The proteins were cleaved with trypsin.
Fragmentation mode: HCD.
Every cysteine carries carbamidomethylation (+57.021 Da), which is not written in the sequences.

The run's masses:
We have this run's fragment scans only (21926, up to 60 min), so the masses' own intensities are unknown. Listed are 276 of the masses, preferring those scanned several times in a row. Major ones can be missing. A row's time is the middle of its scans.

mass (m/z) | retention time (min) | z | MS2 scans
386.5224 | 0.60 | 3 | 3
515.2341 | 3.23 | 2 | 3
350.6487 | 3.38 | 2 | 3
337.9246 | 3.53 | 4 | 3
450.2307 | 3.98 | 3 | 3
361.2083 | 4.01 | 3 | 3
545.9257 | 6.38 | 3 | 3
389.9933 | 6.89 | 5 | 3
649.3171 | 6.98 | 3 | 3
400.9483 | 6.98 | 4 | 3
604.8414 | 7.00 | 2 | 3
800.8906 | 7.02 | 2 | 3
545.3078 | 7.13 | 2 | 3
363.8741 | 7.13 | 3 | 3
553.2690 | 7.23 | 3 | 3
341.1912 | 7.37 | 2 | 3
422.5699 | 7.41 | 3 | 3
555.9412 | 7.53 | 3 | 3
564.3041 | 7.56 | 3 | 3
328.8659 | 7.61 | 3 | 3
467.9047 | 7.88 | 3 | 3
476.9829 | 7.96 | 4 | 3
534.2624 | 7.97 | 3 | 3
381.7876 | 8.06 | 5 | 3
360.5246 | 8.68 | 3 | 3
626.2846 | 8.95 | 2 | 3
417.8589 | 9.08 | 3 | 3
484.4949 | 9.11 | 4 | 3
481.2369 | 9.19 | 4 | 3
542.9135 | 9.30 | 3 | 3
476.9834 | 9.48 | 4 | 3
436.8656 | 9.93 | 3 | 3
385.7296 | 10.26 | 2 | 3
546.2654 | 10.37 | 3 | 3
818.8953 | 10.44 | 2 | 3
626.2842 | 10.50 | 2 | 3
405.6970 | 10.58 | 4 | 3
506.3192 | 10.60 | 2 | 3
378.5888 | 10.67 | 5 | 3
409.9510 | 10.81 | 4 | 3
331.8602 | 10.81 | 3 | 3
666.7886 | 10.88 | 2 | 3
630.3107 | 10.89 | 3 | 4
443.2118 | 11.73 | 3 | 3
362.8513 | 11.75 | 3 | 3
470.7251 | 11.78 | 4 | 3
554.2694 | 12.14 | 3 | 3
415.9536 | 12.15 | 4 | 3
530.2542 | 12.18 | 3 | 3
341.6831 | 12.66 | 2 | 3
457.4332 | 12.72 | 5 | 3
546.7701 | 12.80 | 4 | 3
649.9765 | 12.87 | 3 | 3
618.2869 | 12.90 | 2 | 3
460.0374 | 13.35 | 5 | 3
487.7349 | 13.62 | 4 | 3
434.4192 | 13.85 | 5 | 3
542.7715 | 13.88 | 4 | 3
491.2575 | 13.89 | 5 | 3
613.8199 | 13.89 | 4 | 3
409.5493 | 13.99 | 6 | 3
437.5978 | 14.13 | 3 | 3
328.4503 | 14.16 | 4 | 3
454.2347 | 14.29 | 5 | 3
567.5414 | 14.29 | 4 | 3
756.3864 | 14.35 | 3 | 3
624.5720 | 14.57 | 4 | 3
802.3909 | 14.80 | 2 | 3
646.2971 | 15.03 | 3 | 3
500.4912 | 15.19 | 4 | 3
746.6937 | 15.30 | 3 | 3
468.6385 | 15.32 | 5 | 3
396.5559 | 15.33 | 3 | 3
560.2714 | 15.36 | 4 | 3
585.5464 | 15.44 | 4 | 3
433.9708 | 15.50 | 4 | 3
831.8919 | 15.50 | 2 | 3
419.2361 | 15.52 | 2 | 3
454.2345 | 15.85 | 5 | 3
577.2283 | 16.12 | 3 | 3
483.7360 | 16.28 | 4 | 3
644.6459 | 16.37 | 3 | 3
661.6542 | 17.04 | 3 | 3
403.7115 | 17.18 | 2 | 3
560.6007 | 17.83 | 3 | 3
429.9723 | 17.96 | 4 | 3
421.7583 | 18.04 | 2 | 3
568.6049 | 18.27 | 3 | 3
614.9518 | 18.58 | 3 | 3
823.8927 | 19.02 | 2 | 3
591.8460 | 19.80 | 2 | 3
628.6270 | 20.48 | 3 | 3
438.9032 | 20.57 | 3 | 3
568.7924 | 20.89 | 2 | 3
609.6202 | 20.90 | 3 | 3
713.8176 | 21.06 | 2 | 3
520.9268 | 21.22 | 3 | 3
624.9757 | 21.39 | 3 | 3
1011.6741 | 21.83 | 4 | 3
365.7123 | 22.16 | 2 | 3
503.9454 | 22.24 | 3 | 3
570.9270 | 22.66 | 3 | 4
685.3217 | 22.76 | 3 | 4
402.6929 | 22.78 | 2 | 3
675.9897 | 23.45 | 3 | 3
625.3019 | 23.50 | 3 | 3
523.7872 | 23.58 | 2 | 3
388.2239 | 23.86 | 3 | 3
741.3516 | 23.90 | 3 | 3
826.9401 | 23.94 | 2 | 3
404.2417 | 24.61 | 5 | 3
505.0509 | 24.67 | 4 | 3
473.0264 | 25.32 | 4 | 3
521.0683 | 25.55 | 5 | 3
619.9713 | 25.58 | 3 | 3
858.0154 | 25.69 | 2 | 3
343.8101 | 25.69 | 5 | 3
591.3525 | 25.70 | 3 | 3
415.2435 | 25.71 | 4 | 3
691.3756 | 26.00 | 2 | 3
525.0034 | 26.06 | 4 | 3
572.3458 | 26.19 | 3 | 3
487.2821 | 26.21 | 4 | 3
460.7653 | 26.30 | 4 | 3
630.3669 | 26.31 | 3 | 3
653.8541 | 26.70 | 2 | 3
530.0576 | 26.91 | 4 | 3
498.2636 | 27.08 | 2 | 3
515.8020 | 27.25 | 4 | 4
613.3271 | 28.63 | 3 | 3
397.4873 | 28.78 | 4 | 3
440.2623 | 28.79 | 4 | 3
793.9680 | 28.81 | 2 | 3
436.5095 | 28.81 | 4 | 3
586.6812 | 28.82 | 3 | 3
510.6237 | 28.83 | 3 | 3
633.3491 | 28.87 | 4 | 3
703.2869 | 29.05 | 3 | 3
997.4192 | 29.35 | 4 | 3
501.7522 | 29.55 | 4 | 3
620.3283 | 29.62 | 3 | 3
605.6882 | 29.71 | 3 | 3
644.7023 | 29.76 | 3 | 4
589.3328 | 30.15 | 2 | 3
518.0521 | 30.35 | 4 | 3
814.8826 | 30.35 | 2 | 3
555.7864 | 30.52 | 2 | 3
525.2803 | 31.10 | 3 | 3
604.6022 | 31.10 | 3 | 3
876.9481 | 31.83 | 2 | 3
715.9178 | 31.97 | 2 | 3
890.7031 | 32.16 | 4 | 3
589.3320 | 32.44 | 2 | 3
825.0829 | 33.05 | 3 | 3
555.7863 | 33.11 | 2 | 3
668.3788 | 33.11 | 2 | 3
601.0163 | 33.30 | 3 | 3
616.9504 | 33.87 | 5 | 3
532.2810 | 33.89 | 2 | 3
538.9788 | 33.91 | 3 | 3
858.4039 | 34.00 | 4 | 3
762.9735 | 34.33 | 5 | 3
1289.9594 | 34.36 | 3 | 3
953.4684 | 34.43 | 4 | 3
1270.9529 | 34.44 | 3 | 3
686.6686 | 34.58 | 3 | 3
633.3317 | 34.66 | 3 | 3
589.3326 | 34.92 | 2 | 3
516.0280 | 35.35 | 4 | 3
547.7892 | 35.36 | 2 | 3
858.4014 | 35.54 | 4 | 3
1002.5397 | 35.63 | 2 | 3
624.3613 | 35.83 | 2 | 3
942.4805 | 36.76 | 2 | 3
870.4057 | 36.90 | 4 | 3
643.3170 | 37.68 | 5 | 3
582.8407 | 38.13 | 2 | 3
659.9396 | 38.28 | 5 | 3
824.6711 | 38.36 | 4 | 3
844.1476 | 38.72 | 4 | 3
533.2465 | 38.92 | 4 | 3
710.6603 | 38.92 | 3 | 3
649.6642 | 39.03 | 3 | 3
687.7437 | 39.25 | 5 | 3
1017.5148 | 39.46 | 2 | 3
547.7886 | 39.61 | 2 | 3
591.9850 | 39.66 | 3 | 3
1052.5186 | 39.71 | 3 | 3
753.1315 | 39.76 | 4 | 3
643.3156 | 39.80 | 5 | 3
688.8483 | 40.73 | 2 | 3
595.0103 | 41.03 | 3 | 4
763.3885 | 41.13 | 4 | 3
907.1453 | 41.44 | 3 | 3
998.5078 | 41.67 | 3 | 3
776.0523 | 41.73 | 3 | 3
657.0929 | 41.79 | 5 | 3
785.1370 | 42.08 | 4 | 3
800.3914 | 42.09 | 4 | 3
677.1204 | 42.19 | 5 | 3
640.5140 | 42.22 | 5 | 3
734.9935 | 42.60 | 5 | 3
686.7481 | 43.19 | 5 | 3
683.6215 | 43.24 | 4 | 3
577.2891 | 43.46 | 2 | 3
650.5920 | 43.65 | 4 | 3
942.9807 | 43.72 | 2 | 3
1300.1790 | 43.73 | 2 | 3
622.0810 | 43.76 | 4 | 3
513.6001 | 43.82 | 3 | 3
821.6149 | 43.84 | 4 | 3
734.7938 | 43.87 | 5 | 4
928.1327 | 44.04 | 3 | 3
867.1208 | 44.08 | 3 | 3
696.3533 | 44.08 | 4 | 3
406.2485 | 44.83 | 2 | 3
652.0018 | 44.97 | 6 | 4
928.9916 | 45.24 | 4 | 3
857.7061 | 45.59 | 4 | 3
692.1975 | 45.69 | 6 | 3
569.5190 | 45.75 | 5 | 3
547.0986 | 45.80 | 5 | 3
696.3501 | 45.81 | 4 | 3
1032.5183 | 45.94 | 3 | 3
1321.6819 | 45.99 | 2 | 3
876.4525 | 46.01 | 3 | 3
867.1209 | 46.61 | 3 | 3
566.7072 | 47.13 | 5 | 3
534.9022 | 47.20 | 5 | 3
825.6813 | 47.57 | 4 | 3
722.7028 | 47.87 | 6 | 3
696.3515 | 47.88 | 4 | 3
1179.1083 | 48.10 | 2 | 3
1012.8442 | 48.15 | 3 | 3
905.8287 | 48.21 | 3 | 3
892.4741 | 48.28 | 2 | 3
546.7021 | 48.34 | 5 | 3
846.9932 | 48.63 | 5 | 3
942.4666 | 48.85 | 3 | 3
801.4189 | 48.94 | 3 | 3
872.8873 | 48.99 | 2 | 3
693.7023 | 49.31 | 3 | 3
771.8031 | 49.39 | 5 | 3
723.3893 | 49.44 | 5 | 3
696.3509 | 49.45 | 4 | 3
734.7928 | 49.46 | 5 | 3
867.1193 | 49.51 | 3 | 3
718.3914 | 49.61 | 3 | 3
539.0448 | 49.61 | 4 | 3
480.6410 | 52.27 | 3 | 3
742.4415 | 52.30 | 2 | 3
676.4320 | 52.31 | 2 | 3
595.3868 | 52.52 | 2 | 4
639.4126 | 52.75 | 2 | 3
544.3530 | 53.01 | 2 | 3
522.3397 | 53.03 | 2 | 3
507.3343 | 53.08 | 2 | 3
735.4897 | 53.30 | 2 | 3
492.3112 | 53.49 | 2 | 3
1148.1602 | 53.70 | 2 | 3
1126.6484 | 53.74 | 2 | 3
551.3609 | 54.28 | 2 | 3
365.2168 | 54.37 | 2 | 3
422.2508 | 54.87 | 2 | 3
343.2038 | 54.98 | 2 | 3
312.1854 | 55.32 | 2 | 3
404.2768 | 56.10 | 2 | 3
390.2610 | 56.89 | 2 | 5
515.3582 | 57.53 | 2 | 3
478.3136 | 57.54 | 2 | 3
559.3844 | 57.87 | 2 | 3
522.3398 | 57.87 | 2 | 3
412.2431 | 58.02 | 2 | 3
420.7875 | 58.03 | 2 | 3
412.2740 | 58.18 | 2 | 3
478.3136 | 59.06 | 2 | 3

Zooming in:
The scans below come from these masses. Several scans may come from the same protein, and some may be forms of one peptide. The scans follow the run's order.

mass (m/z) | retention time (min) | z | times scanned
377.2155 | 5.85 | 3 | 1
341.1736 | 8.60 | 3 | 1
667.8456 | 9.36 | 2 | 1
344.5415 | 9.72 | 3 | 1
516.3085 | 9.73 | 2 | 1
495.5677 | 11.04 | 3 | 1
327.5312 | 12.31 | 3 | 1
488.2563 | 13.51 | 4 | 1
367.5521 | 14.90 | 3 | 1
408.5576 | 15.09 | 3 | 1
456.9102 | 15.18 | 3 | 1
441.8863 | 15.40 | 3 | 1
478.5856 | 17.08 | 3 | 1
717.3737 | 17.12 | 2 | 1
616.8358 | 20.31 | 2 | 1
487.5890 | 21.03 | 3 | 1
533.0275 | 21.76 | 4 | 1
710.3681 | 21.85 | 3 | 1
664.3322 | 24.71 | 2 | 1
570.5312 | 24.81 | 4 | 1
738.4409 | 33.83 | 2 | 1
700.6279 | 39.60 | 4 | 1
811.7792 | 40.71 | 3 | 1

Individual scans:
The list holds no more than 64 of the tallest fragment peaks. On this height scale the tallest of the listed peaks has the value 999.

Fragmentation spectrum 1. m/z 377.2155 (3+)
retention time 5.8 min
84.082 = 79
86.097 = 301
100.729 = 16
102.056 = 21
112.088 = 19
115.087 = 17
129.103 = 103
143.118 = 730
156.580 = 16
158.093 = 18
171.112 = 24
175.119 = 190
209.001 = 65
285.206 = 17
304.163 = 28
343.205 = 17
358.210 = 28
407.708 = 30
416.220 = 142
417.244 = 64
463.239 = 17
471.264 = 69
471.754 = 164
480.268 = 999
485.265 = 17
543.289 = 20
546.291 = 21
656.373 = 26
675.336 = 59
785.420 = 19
Interpreted peaks: 175.119 is y(1) +R; 304.163 is y(2) +E; 417.244 is y(3) +I; 546.291 is y(4) +E; 675.336 is y(5) +E; 416.220 is y(6)++ +R; 480.268 is y(7)++ +K; 358.210 is y(8)+++ +I; 171.112 is b(2) +GI; 158.093 is y(1)-NH3; 407.708 is y(6)-NH3++; 471.264 is y(7)-H2O++; 471.754 is y(7)-NH3++; 143.118 is a(2); 285.206 is int KR; 543.289 is int KREE; 84.082 is imm(K-NH3); 86.097 is imm(L/I); 102.056 is imm(E); 112.088 is imm(R-NH3)
Peptide call: GIKREEIER
Conf.: near certain
Could also be: nothing close

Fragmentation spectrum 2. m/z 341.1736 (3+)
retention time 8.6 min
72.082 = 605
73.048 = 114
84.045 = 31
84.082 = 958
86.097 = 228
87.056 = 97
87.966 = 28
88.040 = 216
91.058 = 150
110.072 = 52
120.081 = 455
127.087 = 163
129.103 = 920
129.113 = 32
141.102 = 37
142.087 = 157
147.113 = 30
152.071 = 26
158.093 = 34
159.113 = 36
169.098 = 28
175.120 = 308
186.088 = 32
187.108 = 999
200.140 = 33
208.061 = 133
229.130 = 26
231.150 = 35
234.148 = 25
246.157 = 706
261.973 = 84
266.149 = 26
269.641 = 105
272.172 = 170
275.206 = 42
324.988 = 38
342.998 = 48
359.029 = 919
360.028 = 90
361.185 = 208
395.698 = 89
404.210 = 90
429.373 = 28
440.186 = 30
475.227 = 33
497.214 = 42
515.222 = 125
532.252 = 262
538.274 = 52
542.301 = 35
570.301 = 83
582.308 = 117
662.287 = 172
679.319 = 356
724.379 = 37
Interpreted peaks: 175.120 is y(1) +R; 246.157 is y(2) +A; 361.185 is y(3) +D; 475.227 is y(4) +N; 532.252 is y(5) +G; 679.319 is y(6) +F; 404.210 is y(7)++ +K; 158.093 is y(1)-NH3; 229.130 is y(2)-NH3; 515.222 is y(5)-NH3; 662.287 is y(6)-NH3; 395.698 is y(7)-NH3++; 88.040 is a(1); 187.108 is a(2); 72.082 is imm(V); 84.082 is imm(K-NH3); 87.056 is imm(N); 120.081 is imm(F); 129.113 is imm(R)
Peptide call: DVKFGNDAR
Conf.: near certain
Could also be: nothing close

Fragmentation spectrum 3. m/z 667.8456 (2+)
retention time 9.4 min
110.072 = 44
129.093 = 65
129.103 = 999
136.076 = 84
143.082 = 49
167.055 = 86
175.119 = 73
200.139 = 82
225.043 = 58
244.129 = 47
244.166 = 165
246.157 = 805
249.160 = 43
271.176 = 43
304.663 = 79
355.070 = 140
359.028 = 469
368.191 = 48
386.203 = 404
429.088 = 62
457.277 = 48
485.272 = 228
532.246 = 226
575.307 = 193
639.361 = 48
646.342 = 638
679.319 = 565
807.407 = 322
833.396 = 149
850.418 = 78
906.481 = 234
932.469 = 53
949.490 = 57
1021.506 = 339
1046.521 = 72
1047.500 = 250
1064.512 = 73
Relative to scan 2, the neutral mass is about 313.18 Da heavier. The peaks in common include that scan's y(1), y(2), y(5) and y(6).
Interpreted peaks: 175.119 is y(1) +R; 246.157 is y(2) +A; 532.246 is y(5) +GND; 679.319 is y(6) +F; 850.418 is y(7) +K(+43.01); 949.490 is y(8) +V; 1064.512 is y(9) +D; 143.082 is b(2) +AA; 271.176 is b(3) +K; 386.203 is b(4) +D; 485.272 is b(5) +V; 833.396 is y(7)-NH3; 932.469 is y(8)-NH3; 1047.500 is y(9)-NH3; 368.191 is b(4)-H2O; 457.277 is a(5); 200.139 is int AK; 244.129 is int KD
Peptide call: AAKDVK(+43.01)FGNDAR
Conf.: very likely
Could also be: nothing close

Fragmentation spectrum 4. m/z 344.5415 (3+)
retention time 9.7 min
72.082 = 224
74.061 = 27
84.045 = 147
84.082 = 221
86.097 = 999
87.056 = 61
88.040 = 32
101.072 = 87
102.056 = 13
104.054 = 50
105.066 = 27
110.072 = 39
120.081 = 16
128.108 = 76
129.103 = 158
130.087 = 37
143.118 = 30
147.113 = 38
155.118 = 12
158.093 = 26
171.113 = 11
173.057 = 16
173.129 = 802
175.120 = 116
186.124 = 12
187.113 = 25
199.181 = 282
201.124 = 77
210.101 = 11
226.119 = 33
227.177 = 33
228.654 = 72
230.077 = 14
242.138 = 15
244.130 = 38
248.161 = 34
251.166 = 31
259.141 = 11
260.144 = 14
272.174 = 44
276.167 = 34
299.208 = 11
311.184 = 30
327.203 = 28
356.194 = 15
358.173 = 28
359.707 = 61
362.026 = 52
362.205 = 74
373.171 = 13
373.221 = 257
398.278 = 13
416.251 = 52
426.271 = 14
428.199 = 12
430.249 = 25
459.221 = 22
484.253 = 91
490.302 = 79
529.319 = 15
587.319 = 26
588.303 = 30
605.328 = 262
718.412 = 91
Interpreted peaks: 147.113 is y(1) +K; 74.061 is y(1)++; 248.161 is y(2) +T; 362.205 is y(3) +N; 490.302 is y(4) +K; 605.328 is y(5) +D; 718.412 is y(6) +I; 359.707 is y(6)++; 416.251 is y(7)++ +L; 201.124 is b(2) +SI; 129.103 is y(1)-H2O; 130.087 is y(1)-NH3; 587.319 is y(5)-H2O; 588.303 is y(5)-NH3; 173.129 is a(2); 199.181 is int IL-CO; 227.177 is int IL; 244.130 is int DK; 358.173 is int DKN; 459.221 is int DKNT; 84.082 is imm(K-NH3); 86.097 is imm(L/I); 87.056 is imm(N); 88.040 is imm(D)
Peptide call: SILIDKNTK
Conf.: near certain
Could also be: nothing close

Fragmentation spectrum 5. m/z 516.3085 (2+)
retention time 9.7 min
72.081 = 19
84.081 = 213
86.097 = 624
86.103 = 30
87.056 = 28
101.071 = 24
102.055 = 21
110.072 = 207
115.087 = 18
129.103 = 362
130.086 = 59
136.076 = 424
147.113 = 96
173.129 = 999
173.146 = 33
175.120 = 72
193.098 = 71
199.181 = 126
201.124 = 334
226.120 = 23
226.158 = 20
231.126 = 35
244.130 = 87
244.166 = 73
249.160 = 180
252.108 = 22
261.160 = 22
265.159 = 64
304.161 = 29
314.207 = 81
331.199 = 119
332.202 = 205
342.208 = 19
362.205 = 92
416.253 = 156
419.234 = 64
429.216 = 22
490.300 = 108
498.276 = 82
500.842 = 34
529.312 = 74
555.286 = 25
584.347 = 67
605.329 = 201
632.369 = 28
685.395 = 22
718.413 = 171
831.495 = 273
The same neutral mass as scan 4, at another charge and at about the same time. Recurring here: that scan's b(2), y(1), y(3), y(4), y(5), y(6) and y(7)++.
Interpreted peaks: 147.113 is y(1) +K; 362.205 is y(3) +NT; 490.300 is y(4) +K; 605.329 is y(5) +D; 718.413 is y(6) +I; 831.495 is y(7) +L; 416.253 is y(7)++; 201.124 is b(2) +SI; 314.207 is b(3) +L; 129.103 is y(1)-H2O; 130.086 is y(1)-NH3; 173.129 is a(2); 244.130 is int DK; 84.081 is imm(K-NH3); 86.097 is imm(L/I); 87.056 is imm(N)
Peptide call: SILIDKNTK
Conf.: near certain
Could also be: nothing close

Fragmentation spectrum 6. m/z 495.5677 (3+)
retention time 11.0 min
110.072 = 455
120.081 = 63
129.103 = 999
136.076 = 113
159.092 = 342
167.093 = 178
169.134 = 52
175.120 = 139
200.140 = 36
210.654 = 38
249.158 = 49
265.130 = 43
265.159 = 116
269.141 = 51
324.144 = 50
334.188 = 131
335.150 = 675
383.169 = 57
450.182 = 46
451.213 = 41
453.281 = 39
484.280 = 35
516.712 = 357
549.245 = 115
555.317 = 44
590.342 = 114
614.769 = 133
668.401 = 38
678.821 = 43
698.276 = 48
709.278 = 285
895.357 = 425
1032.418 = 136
Interpreted peaks: 175.120 is y(1) +R; 335.150 is y(2) +C; 450.182 is y(3) +D; 549.245 is y(4) +V; 709.278 is y(5) +C; 895.357 is y(6) +W; 1032.418 is y(7) +H; 516.712 is y(7)++; 614.769 is y(9)++ +PV; 678.821 is y(10)++ +K; 453.281 is b(5); 590.342 is b(6) +H; 200.140 is int AK; 324.144 is int HW; 334.188 is int PVH; 110.072 is imm(H); 159.092 is imm(W)
Peptide call: GAKPVHWCVDCR
Conf.: near certain
Could also be: nothing close

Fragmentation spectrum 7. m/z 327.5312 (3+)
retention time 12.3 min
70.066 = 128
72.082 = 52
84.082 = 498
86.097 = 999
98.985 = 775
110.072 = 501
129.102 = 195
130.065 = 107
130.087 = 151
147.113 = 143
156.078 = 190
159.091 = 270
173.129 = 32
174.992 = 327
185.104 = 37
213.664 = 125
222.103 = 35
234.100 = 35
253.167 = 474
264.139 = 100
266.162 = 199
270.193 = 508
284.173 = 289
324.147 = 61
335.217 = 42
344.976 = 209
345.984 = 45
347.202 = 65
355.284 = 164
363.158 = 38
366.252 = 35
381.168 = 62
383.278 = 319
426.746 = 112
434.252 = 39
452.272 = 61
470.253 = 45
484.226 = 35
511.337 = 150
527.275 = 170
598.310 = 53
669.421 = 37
Interpreted peaks: 147.113 is y(1) +K; 284.173 is y(2) +H; 470.253 is y(3) +W; 527.275 is y(4) +G; 264.139 is y(4)++; 598.310 is y(5) +A; 434.252 is y(7)++ +RL; 270.193 is b(2) +LR; 383.278 is b(3) +L; 511.337 is b(5) +AG; 129.102 is y(1)-H2O; 130.087 is y(1)-NH3; 266.162 is y(2)-H2O; 253.167 is b(2)-NH3; 366.252 is b(3)-NH3; 355.284 is a(3); 324.147 is int WH; 381.168 is int GWH; 84.082 is imm(K-NH3); 86.097 is imm(L/I); 110.072 is imm(H); 159.091 is imm(W)
Peptide call: LRLAGWHK
Conf.: near certain
Could also be: nothing close

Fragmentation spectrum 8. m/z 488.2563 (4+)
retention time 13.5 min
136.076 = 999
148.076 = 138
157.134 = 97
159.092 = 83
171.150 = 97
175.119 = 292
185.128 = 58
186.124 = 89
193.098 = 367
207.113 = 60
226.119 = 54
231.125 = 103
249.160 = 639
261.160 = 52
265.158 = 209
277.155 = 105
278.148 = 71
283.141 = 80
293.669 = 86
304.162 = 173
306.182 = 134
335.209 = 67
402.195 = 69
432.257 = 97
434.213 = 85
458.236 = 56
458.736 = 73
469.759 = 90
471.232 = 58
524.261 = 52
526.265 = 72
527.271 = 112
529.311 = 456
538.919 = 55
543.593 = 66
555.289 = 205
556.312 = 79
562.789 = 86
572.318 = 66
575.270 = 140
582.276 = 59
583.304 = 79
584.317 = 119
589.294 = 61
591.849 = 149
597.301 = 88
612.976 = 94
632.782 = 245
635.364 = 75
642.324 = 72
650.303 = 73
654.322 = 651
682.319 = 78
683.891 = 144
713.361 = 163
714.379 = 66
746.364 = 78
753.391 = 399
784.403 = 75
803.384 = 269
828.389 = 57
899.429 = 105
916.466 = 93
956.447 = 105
Interpreted peaks: 175.119 is y(1) +R; 526.265 is y(4) +TYS; 597.301 is y(5) +A; 654.322 is y(6) +G; 753.391 is y(7) +V; 469.759 is y(9)++ +GK; 527.271 is y(10)++ +N(+0.98); 562.789 is y(11)++ +A; 612.976 is y(17)+++; 185.128 is b(2) +IA; 584.317 is b(5) +NRE; 157.134 is a(2); 471.232 is int ANRE; 136.076 is imm(Y)
Peptide call: IANRELEAN(+0.98)GKVGATYSR
Conf.: near certain
Could also be: nothing close

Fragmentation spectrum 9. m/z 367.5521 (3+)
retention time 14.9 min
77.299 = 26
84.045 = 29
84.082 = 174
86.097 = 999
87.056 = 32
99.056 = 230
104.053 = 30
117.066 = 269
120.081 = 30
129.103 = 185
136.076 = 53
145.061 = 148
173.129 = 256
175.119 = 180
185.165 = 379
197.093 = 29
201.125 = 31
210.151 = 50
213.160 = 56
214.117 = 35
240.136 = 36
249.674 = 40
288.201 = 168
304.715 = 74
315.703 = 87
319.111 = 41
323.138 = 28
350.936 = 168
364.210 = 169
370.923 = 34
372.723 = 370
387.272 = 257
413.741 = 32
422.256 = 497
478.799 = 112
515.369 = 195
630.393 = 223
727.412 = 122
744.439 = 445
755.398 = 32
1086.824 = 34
Interpreted peaks: 175.119 is y(1) +R; 288.201 is y(2) +L; 387.272 is y(3) +V; 515.369 is y(4) +K; 630.393 is y(5) +D; 315.703 is y(5)++; 744.439 is y(6) +N; 372.723 is y(6)++; 422.256 is y(7)++ +V; 478.799 is y(8)++ +L; 145.061 is b(2) +GS; 249.674 is y(4)-NH3++; 727.412 is y(6)-NH3; 364.210 is y(6)-NH3++; 413.741 is y(7)-NH3++; 240.136 is b(3)-H2O; 117.066 is a(2); 173.129 is int SL-CO; 185.165 is int LV-CO; 201.125 is int SL; 213.160 is int LV; 214.117 is int VN; 84.082 is imm(K-NH3); 86.097 is imm(L/I); 87.056 is imm(N)
Peptide call: GSLVNDKVLR
Conf.: near certain
Could also be: nothing close

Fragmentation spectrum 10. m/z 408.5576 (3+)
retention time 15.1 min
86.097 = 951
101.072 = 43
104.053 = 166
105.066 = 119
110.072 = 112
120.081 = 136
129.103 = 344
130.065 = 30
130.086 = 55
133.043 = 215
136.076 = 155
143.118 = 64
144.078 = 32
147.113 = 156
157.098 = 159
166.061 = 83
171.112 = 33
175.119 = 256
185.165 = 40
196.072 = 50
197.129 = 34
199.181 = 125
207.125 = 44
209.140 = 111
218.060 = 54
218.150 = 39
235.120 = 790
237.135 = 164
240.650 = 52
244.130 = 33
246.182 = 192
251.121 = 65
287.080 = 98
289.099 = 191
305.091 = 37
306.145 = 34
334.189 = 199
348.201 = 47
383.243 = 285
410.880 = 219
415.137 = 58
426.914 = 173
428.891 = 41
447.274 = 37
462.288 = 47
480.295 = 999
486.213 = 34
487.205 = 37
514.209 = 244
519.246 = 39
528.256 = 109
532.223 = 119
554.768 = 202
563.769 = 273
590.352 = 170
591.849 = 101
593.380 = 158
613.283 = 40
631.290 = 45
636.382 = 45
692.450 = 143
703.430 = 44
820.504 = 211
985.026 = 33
Interpreted peaks: 147.113 is y(1) +K; 246.182 is y(2) +V; 383.243 is y(3) +H; 480.295 is y(4) +P; 240.650 is y(4)++; 593.380 is y(5) +L; 692.450 is y(6) +V; 820.504 is y(8) +GA; 157.098 is b(2) +VG; 244.130 is b(3) +S; 532.223 is b(6) +CGA; 631.290 is b(7) +V; 130.086 is y(1)-NH3; 514.209 is b(6)-H2O; 613.283 is b(7)-H2O; 129.103 is a(2); 143.118 is int AV-CO; 171.112 is int AV; 207.125 is int PH-CO; 209.140 is int HV-CO; 218.060 is int CG; 235.120 is int PH; 237.135 is int HV; 287.080 is int GSC-H2O; 289.099 is int CGA; 305.091 is int GSC; 334.189 is int PHV; 447.274 is int VLPH; 86.097 is imm(L/I); 110.072 is imm(H); 133.043 is imm(C(cam))
Peptide call: VGSCGAVLPHVK
Conf.: near certain
Could also be: nothing close

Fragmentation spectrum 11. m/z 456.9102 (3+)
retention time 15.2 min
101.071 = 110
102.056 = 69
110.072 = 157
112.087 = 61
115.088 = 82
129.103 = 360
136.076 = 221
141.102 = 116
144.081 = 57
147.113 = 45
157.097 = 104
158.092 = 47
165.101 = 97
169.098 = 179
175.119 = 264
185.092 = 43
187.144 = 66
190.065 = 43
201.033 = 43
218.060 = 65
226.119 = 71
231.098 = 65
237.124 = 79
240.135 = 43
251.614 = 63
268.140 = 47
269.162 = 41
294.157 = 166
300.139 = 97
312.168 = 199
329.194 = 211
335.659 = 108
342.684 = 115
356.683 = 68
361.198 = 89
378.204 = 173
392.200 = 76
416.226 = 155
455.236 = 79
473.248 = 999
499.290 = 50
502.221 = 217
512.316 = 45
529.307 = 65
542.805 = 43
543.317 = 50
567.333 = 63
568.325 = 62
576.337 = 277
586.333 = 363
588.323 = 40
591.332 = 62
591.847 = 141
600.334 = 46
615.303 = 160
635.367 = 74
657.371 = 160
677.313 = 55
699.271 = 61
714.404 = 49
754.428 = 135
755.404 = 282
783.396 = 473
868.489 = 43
Interpreted peaks: no ion series assigned
Peptide call: none found

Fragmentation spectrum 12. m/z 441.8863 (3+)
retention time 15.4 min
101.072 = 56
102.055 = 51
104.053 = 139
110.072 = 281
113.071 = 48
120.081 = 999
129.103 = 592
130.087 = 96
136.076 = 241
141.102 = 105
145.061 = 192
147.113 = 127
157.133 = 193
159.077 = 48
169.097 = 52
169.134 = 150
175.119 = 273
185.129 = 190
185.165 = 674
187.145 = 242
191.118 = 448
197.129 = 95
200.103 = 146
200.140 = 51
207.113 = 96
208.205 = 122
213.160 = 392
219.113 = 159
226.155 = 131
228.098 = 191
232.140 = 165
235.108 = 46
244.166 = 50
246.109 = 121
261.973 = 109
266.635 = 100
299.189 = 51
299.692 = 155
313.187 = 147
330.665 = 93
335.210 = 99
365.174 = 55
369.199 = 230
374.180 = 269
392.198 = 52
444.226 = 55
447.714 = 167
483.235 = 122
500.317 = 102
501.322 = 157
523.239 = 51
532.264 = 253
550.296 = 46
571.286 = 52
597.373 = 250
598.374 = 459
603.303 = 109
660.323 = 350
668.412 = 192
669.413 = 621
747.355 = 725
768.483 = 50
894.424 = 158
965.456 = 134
Interpreted peaks: 175.119 is y(1) +R; 232.140 is y(2) +G; 369.199 is y(3) +H; 532.264 is y(4) +Y; 266.635 is y(4)++; 603.303 is y(5) +A; 660.323 is y(6) +G; 330.665 is y(6)++; 747.355 is y(7) +S; 374.180 is y(7)++; 894.424 is y(8) +F; 447.714 is y(8)++; 965.456 is y(9) +A; 483.235 is y(9)++; 145.061 is b(2) +SG; 246.109 is b(3) +T; 365.174 is y(7)-H2O++; 228.098 is b(3)-H2O; 157.133 is int IA-CO; 159.077 is int GT; 185.129 is int IA; 191.118 is int AF-CO; 207.113 is int FS-CO; 219.113 is int AF; 235.108 is int FS; 110.072 is imm(H); 120.081 is imm(F); 136.076 is imm(Y)
Peptide call: SGTIAFSGAYHGR
Conf.: near certain
Could also be: nothing close

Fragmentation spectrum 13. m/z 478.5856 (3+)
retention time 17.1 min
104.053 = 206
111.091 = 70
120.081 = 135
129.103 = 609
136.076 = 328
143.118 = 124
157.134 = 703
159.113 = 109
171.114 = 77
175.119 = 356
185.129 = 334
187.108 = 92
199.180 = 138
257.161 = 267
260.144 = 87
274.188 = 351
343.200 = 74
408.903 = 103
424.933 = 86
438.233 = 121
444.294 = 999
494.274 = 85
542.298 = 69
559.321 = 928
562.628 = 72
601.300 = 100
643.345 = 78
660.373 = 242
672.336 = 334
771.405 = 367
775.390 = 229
Interpreted peaks: 175.119 is y(1) +R; 274.188 is y(2) +V; 444.294 is y(4) +GI; 559.321 is y(5) +D; 660.373 is y(6) +T; 775.390 is y(7) +D; 260.144 is b(2) +MK; 257.161 is y(2)-NH3; 542.298 is y(5)-NH3; 643.345 is y(6)-NH3; 143.118 is int GI-CO; 159.113 is int SV-CO; 171.114 is int GI; 187.108 is int SV; 104.053 is imm(M)
Peptide call: MKSVVNDTDGIVR
Conf.: near certain
Could also be: nothing close

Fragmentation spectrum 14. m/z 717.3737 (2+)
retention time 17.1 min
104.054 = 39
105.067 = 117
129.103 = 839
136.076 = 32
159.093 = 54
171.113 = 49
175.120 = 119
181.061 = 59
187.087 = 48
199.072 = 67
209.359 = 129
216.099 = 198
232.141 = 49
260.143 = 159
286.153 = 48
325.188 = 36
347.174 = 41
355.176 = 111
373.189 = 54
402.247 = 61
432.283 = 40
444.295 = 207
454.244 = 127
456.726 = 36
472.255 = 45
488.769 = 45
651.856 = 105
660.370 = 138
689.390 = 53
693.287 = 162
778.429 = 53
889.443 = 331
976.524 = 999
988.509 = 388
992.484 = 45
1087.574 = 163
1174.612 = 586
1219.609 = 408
Same neutral mass as scan 13, in a different charge state and at about the same time. The peaks in common include that scan's b(2), y(1), y(4) and y(6).
Interpreted peaks: 175.120 is y(1) +R; 444.295 is y(4) +GIV; 660.370 is y(6) +TD; 889.443 is y(8) +ND; 988.509 is y(9) +V; 1087.574 is y(10) +V; 1174.612 is y(11) +S; 651.856 is y(12)++ +K; 260.143 is b(2) +MK; 347.174 is b(3) +S; 104.054 is imm(M)
Peptide call: MKSVVNDTDGIVR
Conf.: near certain
Could also be: nothing close

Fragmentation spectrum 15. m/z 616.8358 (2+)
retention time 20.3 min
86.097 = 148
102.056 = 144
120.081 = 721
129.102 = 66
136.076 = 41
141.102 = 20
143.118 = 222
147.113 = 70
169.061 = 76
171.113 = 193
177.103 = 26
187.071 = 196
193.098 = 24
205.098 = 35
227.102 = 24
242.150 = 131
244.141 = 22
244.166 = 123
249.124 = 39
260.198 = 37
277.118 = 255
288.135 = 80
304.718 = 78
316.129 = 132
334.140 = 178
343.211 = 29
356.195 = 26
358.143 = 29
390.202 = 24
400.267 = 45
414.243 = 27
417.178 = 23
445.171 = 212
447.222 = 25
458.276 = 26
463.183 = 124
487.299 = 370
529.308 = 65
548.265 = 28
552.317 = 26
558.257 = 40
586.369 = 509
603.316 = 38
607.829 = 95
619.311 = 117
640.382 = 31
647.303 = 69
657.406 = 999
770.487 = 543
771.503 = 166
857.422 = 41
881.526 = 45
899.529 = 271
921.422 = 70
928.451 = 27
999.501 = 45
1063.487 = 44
Interpreted peaks: 147.113 is y(1) +K; 244.166 is y(2) +P; 400.267 is y(3) +R; 487.299 is y(4) +S; 586.369 is y(5) +V; 657.406 is y(6) +A; 770.487 is y(7) +L; 899.529 is y(8) +E; 552.317 is y(10)++ +GF; 187.071 is b(2) +EG; 334.140 is b(3) +F; 463.183 is b(4) +E; 647.303 is b(6) +LA; 129.102 is y(1)-H2O; 640.382 is y(6)-NH3; 881.526 is y(8)-H2O; 169.061 is b(2)-H2O; 316.129 is b(3)-H2O; 445.171 is b(4)-H2O; 558.257 is b(5)-H2O; 102.056 is a(1); 607.829 is precursor-H2O++; 177.103 is int GF-CO; 205.098 is int GF; 244.141 is int SR; 249.124 is int FE-CO; 277.118 is int FE; 343.211 is int VSR; 390.202 is int FEL; 414.243 is int AVSR; 447.222 is int GFEL; 86.097 is imm(L/I); 120.081 is imm(F)
Peptide call: EGFELAVSRPK
Conf.: near certain
Could also be: nothing close
Looks chimeric with: AVAAGMNPM(+15.99)DLK [z=2] - 171.113 is b(2); 242.150 is b(3); 260.198 is y(2); 619.311 is y(5); 921.422 is y(8); 1063.487 is y(10)

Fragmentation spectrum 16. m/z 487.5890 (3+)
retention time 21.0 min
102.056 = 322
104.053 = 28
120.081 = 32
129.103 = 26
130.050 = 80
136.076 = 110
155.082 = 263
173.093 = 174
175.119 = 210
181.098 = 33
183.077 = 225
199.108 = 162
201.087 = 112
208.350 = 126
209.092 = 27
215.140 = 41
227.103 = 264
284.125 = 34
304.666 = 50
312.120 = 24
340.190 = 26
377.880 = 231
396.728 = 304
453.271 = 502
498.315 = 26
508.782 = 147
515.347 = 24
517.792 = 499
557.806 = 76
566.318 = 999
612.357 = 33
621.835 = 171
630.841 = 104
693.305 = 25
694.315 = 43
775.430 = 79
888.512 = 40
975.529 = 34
Interpreted peaks: 175.119 is y(1) +R; 515.347 is y(4) +AIR; 396.728 is y(6)++ +YN; 453.271 is y(7)++ +I; 517.792 is y(8)++ +E; 566.318 is y(9)++ +P; 377.880 is y(9)+++; 630.841 is y(10)++ +E; 201.087 is b(2) +EA; 498.315 is y(4)-NH3; 612.357 is y(5)-NH3; 775.430 is y(6)-NH3; 888.512 is y(7)-NH3; 508.782 is y(8)-H2O++; 557.806 is y(9)-NH3++; 621.835 is y(10)-H2O++; 183.077 is b(2)-H2O; 312.120 is b(3)-H2O; 102.056 is a(1); 173.093 is a(2); 199.108 is int EP-CO; 209.092 is int EP-H2O; 227.103 is int EP; 340.190 is int PEI; 136.076 is imm(Y)
Peptide call: EAEPEIYNAIRR
Conf.: near certain
Could also be: nothing close

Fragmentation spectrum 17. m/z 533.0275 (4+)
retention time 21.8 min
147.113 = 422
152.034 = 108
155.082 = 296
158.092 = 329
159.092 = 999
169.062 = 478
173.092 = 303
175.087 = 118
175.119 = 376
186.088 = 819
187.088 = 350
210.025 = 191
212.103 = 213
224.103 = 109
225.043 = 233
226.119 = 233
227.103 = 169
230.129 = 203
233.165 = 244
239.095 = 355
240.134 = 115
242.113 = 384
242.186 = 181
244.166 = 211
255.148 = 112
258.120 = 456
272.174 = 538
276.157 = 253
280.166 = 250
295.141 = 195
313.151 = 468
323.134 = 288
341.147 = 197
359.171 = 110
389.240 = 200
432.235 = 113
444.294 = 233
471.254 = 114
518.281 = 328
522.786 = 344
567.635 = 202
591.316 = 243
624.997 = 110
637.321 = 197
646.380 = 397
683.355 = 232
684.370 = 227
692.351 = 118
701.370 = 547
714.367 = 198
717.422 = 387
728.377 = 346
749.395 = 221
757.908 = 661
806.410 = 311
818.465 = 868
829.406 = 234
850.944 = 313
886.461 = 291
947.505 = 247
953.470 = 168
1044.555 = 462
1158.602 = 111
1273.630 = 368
Interpreted peaks: 147.113 is y(1) +K; 276.157 is y(2) +E; 389.240 is y(3) +I; 518.281 is y(4) +E; 646.380 is y(5) +K; 717.422 is y(6) +A; 818.465 is y(7) +T; 947.505 is y(8) +E; 1044.555 is y(9) +P; 522.786 is y(9)++; 1158.602 is y(10) +N; 1273.630 is y(11) +D; 637.321 is y(11)++; 701.370 is y(12)++ +K; 757.908 is y(13)++ +L; 850.944 is y(14)++ +W; 567.635 is y(14)+++; 886.461 is y(15)++ +A; 591.316 is y(15)+++; 624.997 is y(16)+++ +T; 186.088 is b(2) +AN; 728.377 is b(7); 806.410 is b(15)++; 692.351 is y(12)-H2O++; 749.395 is y(13)-NH3++; 169.062 is b(2)-NH3; 341.147 is b(4)-NH3; 158.092 is a(2); 155.082 is int AT-H2O; 173.092 is int AT; 212.103 is int NP; 227.103 is int PE; 242.186 is int LK; 359.171 is int TAW; 159.092 is imm(W)
Peptide call: ANATAWLKDNPETAKEIEK
Conf.: near certain
Could also be: nothing close

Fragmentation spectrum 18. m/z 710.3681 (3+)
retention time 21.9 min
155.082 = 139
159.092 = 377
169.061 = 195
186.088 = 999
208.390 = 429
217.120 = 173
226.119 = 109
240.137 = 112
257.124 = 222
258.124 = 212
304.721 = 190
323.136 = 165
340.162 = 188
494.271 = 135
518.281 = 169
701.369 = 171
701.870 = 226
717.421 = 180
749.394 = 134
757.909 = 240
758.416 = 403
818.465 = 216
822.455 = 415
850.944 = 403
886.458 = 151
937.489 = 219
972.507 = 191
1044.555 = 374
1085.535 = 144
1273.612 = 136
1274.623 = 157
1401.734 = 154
The same neutral mass as scan 17, in a different charge state and at about the same time. The peaks in common include scan 17's y(6), y(7), y(9), y(11), y(12)++, y(13)++, y(14)++ and y(15)++.
Interpreted peaks: 518.281 is y(4); 717.421 is y(6) +AK; 818.465 is y(7) +T; 1044.555 is y(9) +PE; 1273.612 is y(11) +DN; 1401.734 is y(12) +K; 701.369 is y(12)++; 757.909 is y(13)++ +L; 850.944 is y(14)++ +W; 886.458 is y(15)++ +A; 972.507 is y(17)++ +AT; 186.088 is b(2) +AN; 257.124 is b(3) +A; 1085.535 is b(10); 749.394 is y(13)-NH3++; 169.061 is b(2)-NH3; 340.162 is b(4)-H2O; 258.124 is int AW; 159.092 is imm(W); 701.870 is y(12)++ isotope; 758.416 is y(13)++ isotope; 1274.623 is y(11) isotope
Peptide call: ANATAWLKDNPETAKEIEK
Conf.: near certain
Could also be: nothing close

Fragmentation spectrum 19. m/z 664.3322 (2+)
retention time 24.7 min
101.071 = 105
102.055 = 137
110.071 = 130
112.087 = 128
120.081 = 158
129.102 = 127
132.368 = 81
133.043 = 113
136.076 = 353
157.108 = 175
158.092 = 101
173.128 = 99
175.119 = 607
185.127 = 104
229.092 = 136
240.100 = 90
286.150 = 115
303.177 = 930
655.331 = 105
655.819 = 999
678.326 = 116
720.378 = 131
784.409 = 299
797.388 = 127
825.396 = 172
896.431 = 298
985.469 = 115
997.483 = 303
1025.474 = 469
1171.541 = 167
Interpreted peaks: 175.119 is y(1) +R; 303.177 is y(2) +Q; 797.388 is y(6); 985.469 is y(8) +ST; 1171.541 is y(9) +W; 678.326 is b(5); 825.396 is b(6) +F; 896.431 is b(7) +A; 1025.474 is b(8) +E; 157.108 is y(1)-H2O; 158.092 is y(1)-NH3; 286.150 is y(2)-NH3; 997.483 is a(8); 655.819 is precursor-NH3++; 101.071 is imm(Q); 102.055 is imm(E); 112.087 is imm(R-NH3); 120.081 is imm(F)
Peptide call: RWSTFFAEQR
Conf.: near certain
Could also be: nothing close

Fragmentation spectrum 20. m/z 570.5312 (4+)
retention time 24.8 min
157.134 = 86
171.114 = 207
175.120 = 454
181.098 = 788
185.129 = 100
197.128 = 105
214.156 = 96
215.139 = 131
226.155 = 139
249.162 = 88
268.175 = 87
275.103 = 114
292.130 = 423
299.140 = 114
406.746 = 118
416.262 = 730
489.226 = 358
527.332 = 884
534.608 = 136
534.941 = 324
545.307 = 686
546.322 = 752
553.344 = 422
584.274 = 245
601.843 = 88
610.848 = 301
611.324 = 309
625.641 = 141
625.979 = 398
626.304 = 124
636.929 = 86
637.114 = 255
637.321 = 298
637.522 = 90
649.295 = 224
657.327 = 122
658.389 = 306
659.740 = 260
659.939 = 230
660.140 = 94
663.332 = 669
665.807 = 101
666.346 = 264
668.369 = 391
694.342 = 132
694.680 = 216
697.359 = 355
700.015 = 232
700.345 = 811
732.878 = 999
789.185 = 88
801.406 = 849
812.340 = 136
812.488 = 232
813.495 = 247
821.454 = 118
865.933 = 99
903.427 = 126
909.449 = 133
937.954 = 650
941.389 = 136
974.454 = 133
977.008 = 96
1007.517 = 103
Interpreted peaks: 175.120 is y(1) +R; 416.262 is y(4) +GIA; 545.307 is y(5) +E; 658.389 is y(6) +L; 821.454 is y(7) +Y; 1007.517 is y(9) +GE; 697.359 is y(12)++ +ERT; 732.878 is y(13)++ +A; 801.406 is y(14)++ +H; 534.608 is y(14)+++; 865.933 is y(15)++ +E; 909.449 is y(16)++ +S; 937.954 is y(17)++ +G; 625.641 is y(17)+++; 663.332 is y(18)+++ +L; 292.130 is b(2) +YQ; 275.103 is b(2)-NH3
Peptide call: YQLGSEHAERTGEYLEGIAR
Conf.: near certain
Could also be: nothing close

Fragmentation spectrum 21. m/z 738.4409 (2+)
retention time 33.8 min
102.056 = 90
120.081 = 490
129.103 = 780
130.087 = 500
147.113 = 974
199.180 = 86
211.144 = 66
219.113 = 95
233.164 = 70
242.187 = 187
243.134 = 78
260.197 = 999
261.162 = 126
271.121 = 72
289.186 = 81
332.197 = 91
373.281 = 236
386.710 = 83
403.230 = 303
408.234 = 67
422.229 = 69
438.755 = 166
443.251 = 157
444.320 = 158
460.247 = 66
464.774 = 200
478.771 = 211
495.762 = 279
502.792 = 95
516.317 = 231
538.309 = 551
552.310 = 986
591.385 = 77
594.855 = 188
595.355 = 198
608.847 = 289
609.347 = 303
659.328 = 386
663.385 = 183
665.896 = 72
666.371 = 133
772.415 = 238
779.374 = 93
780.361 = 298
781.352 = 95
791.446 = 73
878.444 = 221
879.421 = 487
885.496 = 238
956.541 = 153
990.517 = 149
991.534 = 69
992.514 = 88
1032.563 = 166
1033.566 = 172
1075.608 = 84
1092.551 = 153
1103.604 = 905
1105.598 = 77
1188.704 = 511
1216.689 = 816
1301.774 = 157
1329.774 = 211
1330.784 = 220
Interpreted peaks: 147.113 is y(1) +K; 260.197 is y(2) +L; 373.281 is y(3) +I; 444.320 is y(4) +A; 591.385 is y(5) +F; 659.328 is b(5); 772.415 is b(6) +I; 386.710 is b(6)++; 885.496 is b(7) +I; 443.251 is b(7)++; 1032.563 is b(8) +F; 1103.604 is b(9) +A; 552.310 is b(9)++; 1216.689 is b(10) +I; 608.847 is b(10)++; 1329.774 is b(11) +L; 129.103 is y(1)-H2O; 130.087 is y(1)-NH3; 242.187 is y(2)-H2O; 271.121 is b(2)-NH3; 1075.608 is a(9); 1301.774 is a(11); 219.113 is int FA; 233.164 is int IF-CO; 261.162 is int IF; 332.197 is int IFA; 120.081 is imm(F); 609.347 is b(10)++ isotope; 1033.566 is b(8) isotope; 1330.784 is b(11) isotope
Peptide call: MRKQDIIFAILK
Conf.: near certain
Could also be: nothing close

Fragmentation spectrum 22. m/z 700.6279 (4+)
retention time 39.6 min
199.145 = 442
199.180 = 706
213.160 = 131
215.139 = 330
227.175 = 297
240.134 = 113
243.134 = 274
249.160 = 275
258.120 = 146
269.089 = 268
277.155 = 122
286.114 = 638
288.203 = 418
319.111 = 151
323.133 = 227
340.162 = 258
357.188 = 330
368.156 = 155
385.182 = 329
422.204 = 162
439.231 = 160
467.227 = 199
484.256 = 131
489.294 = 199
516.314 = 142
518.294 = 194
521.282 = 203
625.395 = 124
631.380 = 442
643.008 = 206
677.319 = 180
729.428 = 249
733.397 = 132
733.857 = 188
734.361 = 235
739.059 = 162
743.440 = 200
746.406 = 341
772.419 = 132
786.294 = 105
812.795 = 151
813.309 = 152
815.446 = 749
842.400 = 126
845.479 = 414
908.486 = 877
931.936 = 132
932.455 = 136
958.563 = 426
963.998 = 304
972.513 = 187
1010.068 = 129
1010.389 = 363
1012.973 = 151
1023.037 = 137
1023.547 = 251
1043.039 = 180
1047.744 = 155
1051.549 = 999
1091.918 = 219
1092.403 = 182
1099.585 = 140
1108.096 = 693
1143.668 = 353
Interpreted peaks: 518.294 is y(4); 631.380 is y(5) +L; 746.406 is y(6) +D; 845.479 is y(7) +V; 958.563 is y(8) +I; 1143.668 is y(10) +GK; 729.428 is y(13)++ +EGK; 815.446 is y(15)++ +GD; 908.486 is y(16)++ +W; 972.513 is y(17)++ +Q; 1023.037 is y(18)++ +T; 1051.549 is y(19)++ +G; 1108.096 is y(20)++ +L; 739.059 is y(20)+++; 286.114 is b(3) +GNN; 385.182 is b(4) +V; 484.256 is b(5) +V; 963.998 is y(17)-NH3++; 1043.039 is y(19)-NH3++; 1099.585 is y(20)-NH3++; 269.089 is b(3)-NH3; 368.156 is b(4)-NH3; 467.227 is b(5)-NH3; 258.120 is a(3); 357.188 is a(4); 199.145 is int VV; 199.180 is int LL-CO; 213.160 is int VL; 215.139 is int LT; 227.175 is int LL; 1023.547 is y(18)++ isotope
Peptide call: GNNVVVLGTQWGDEGKGKIVDLLTER isolated at M+2
Conf.: near certain
Could also be: nothing close

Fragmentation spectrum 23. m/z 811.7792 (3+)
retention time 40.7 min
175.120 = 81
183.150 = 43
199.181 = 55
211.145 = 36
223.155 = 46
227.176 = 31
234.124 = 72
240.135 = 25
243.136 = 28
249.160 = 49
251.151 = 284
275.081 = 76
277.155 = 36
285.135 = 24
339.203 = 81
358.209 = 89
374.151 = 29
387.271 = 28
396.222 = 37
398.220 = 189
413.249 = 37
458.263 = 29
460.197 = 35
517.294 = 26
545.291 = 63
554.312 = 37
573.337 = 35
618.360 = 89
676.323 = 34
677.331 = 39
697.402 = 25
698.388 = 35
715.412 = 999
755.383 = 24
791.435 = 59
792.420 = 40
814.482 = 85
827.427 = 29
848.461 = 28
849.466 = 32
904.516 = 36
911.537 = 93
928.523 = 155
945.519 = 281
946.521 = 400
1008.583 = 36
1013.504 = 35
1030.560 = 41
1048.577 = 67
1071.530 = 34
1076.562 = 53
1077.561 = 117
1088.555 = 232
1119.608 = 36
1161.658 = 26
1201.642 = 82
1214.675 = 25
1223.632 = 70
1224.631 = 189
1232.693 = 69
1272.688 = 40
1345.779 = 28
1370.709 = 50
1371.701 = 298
Interpreted peaks: 175.120 is y(1) +R; 387.271 is y(3) +LV; 618.360 is y(6) +GSS; 715.412 is y(7) +P; 358.209 is y(7)++; 814.482 is y(8) +V; 928.523 is y(9) +N; 1088.555 is y(10) +C; 1201.642 is y(11) +I; 1272.688 is y(12) +A; 458.263 is b(4); 791.435 is b(7) +LGY; 396.222 is b(7)++; 904.516 is b(8) +L; 1048.577 is b(10) +GS; 1161.658 is b(11) +L; 1232.693 is b(12) +A; 1345.779 is b(13) +I; 697.402 is y(7)-H2O; 698.388 is y(7)-NH3; 1071.530 is y(10)-NH3; 1030.560 is b(10)-H2O; 1214.675 is b(12)-H2O; 243.136 is int EL; 249.160 is int YL-CO; 275.081 is int CN; 277.155 is int YL; 374.151 is int CNV
Peptide call: LSKELGYLGSLAICNVPGSSLVR
Conf.: near certain
Could also be: nothing close

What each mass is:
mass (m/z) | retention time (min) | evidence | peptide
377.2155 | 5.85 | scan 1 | GIKREEIER
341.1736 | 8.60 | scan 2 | DVKFGNDAR
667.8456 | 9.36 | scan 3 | AAKDVK(+43.01)FGNDAR
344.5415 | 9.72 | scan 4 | SILIDKNTK
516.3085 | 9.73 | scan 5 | SILIDKNTK
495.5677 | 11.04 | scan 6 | GAKPVHWCVDCR
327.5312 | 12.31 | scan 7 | LRLAGWHK
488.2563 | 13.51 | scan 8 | IANRELEAN(+0.98)GKVGATYSR
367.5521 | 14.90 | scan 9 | GSLVNDKVLR
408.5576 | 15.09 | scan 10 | VGSCGAVLPHVK
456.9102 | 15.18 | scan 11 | unknown
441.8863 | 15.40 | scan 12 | SGTIAFSGAYHGR
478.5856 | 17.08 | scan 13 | MKSVVNDTDGIVR
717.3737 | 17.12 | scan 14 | MKSVVNDTDGIVR
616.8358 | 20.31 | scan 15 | EGFELAVSRPK
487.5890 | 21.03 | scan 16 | EAEPEIYNAIRR
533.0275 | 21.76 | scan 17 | ANATAWLKDNPETAKEIEK
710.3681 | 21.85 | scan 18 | ANATAWLKDNPETAKEIEK
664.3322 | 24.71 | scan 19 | RWSTFFAEQR
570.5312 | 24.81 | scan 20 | YQLGSEHAERTGEYLEGIAR
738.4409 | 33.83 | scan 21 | MRKQDIIFAILK
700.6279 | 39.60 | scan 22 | GNNVVVLGTQWGDEGKGKIVDLLTER isolated at M+2
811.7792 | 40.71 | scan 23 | LSKELGYLGSLAICNVPGSSLVR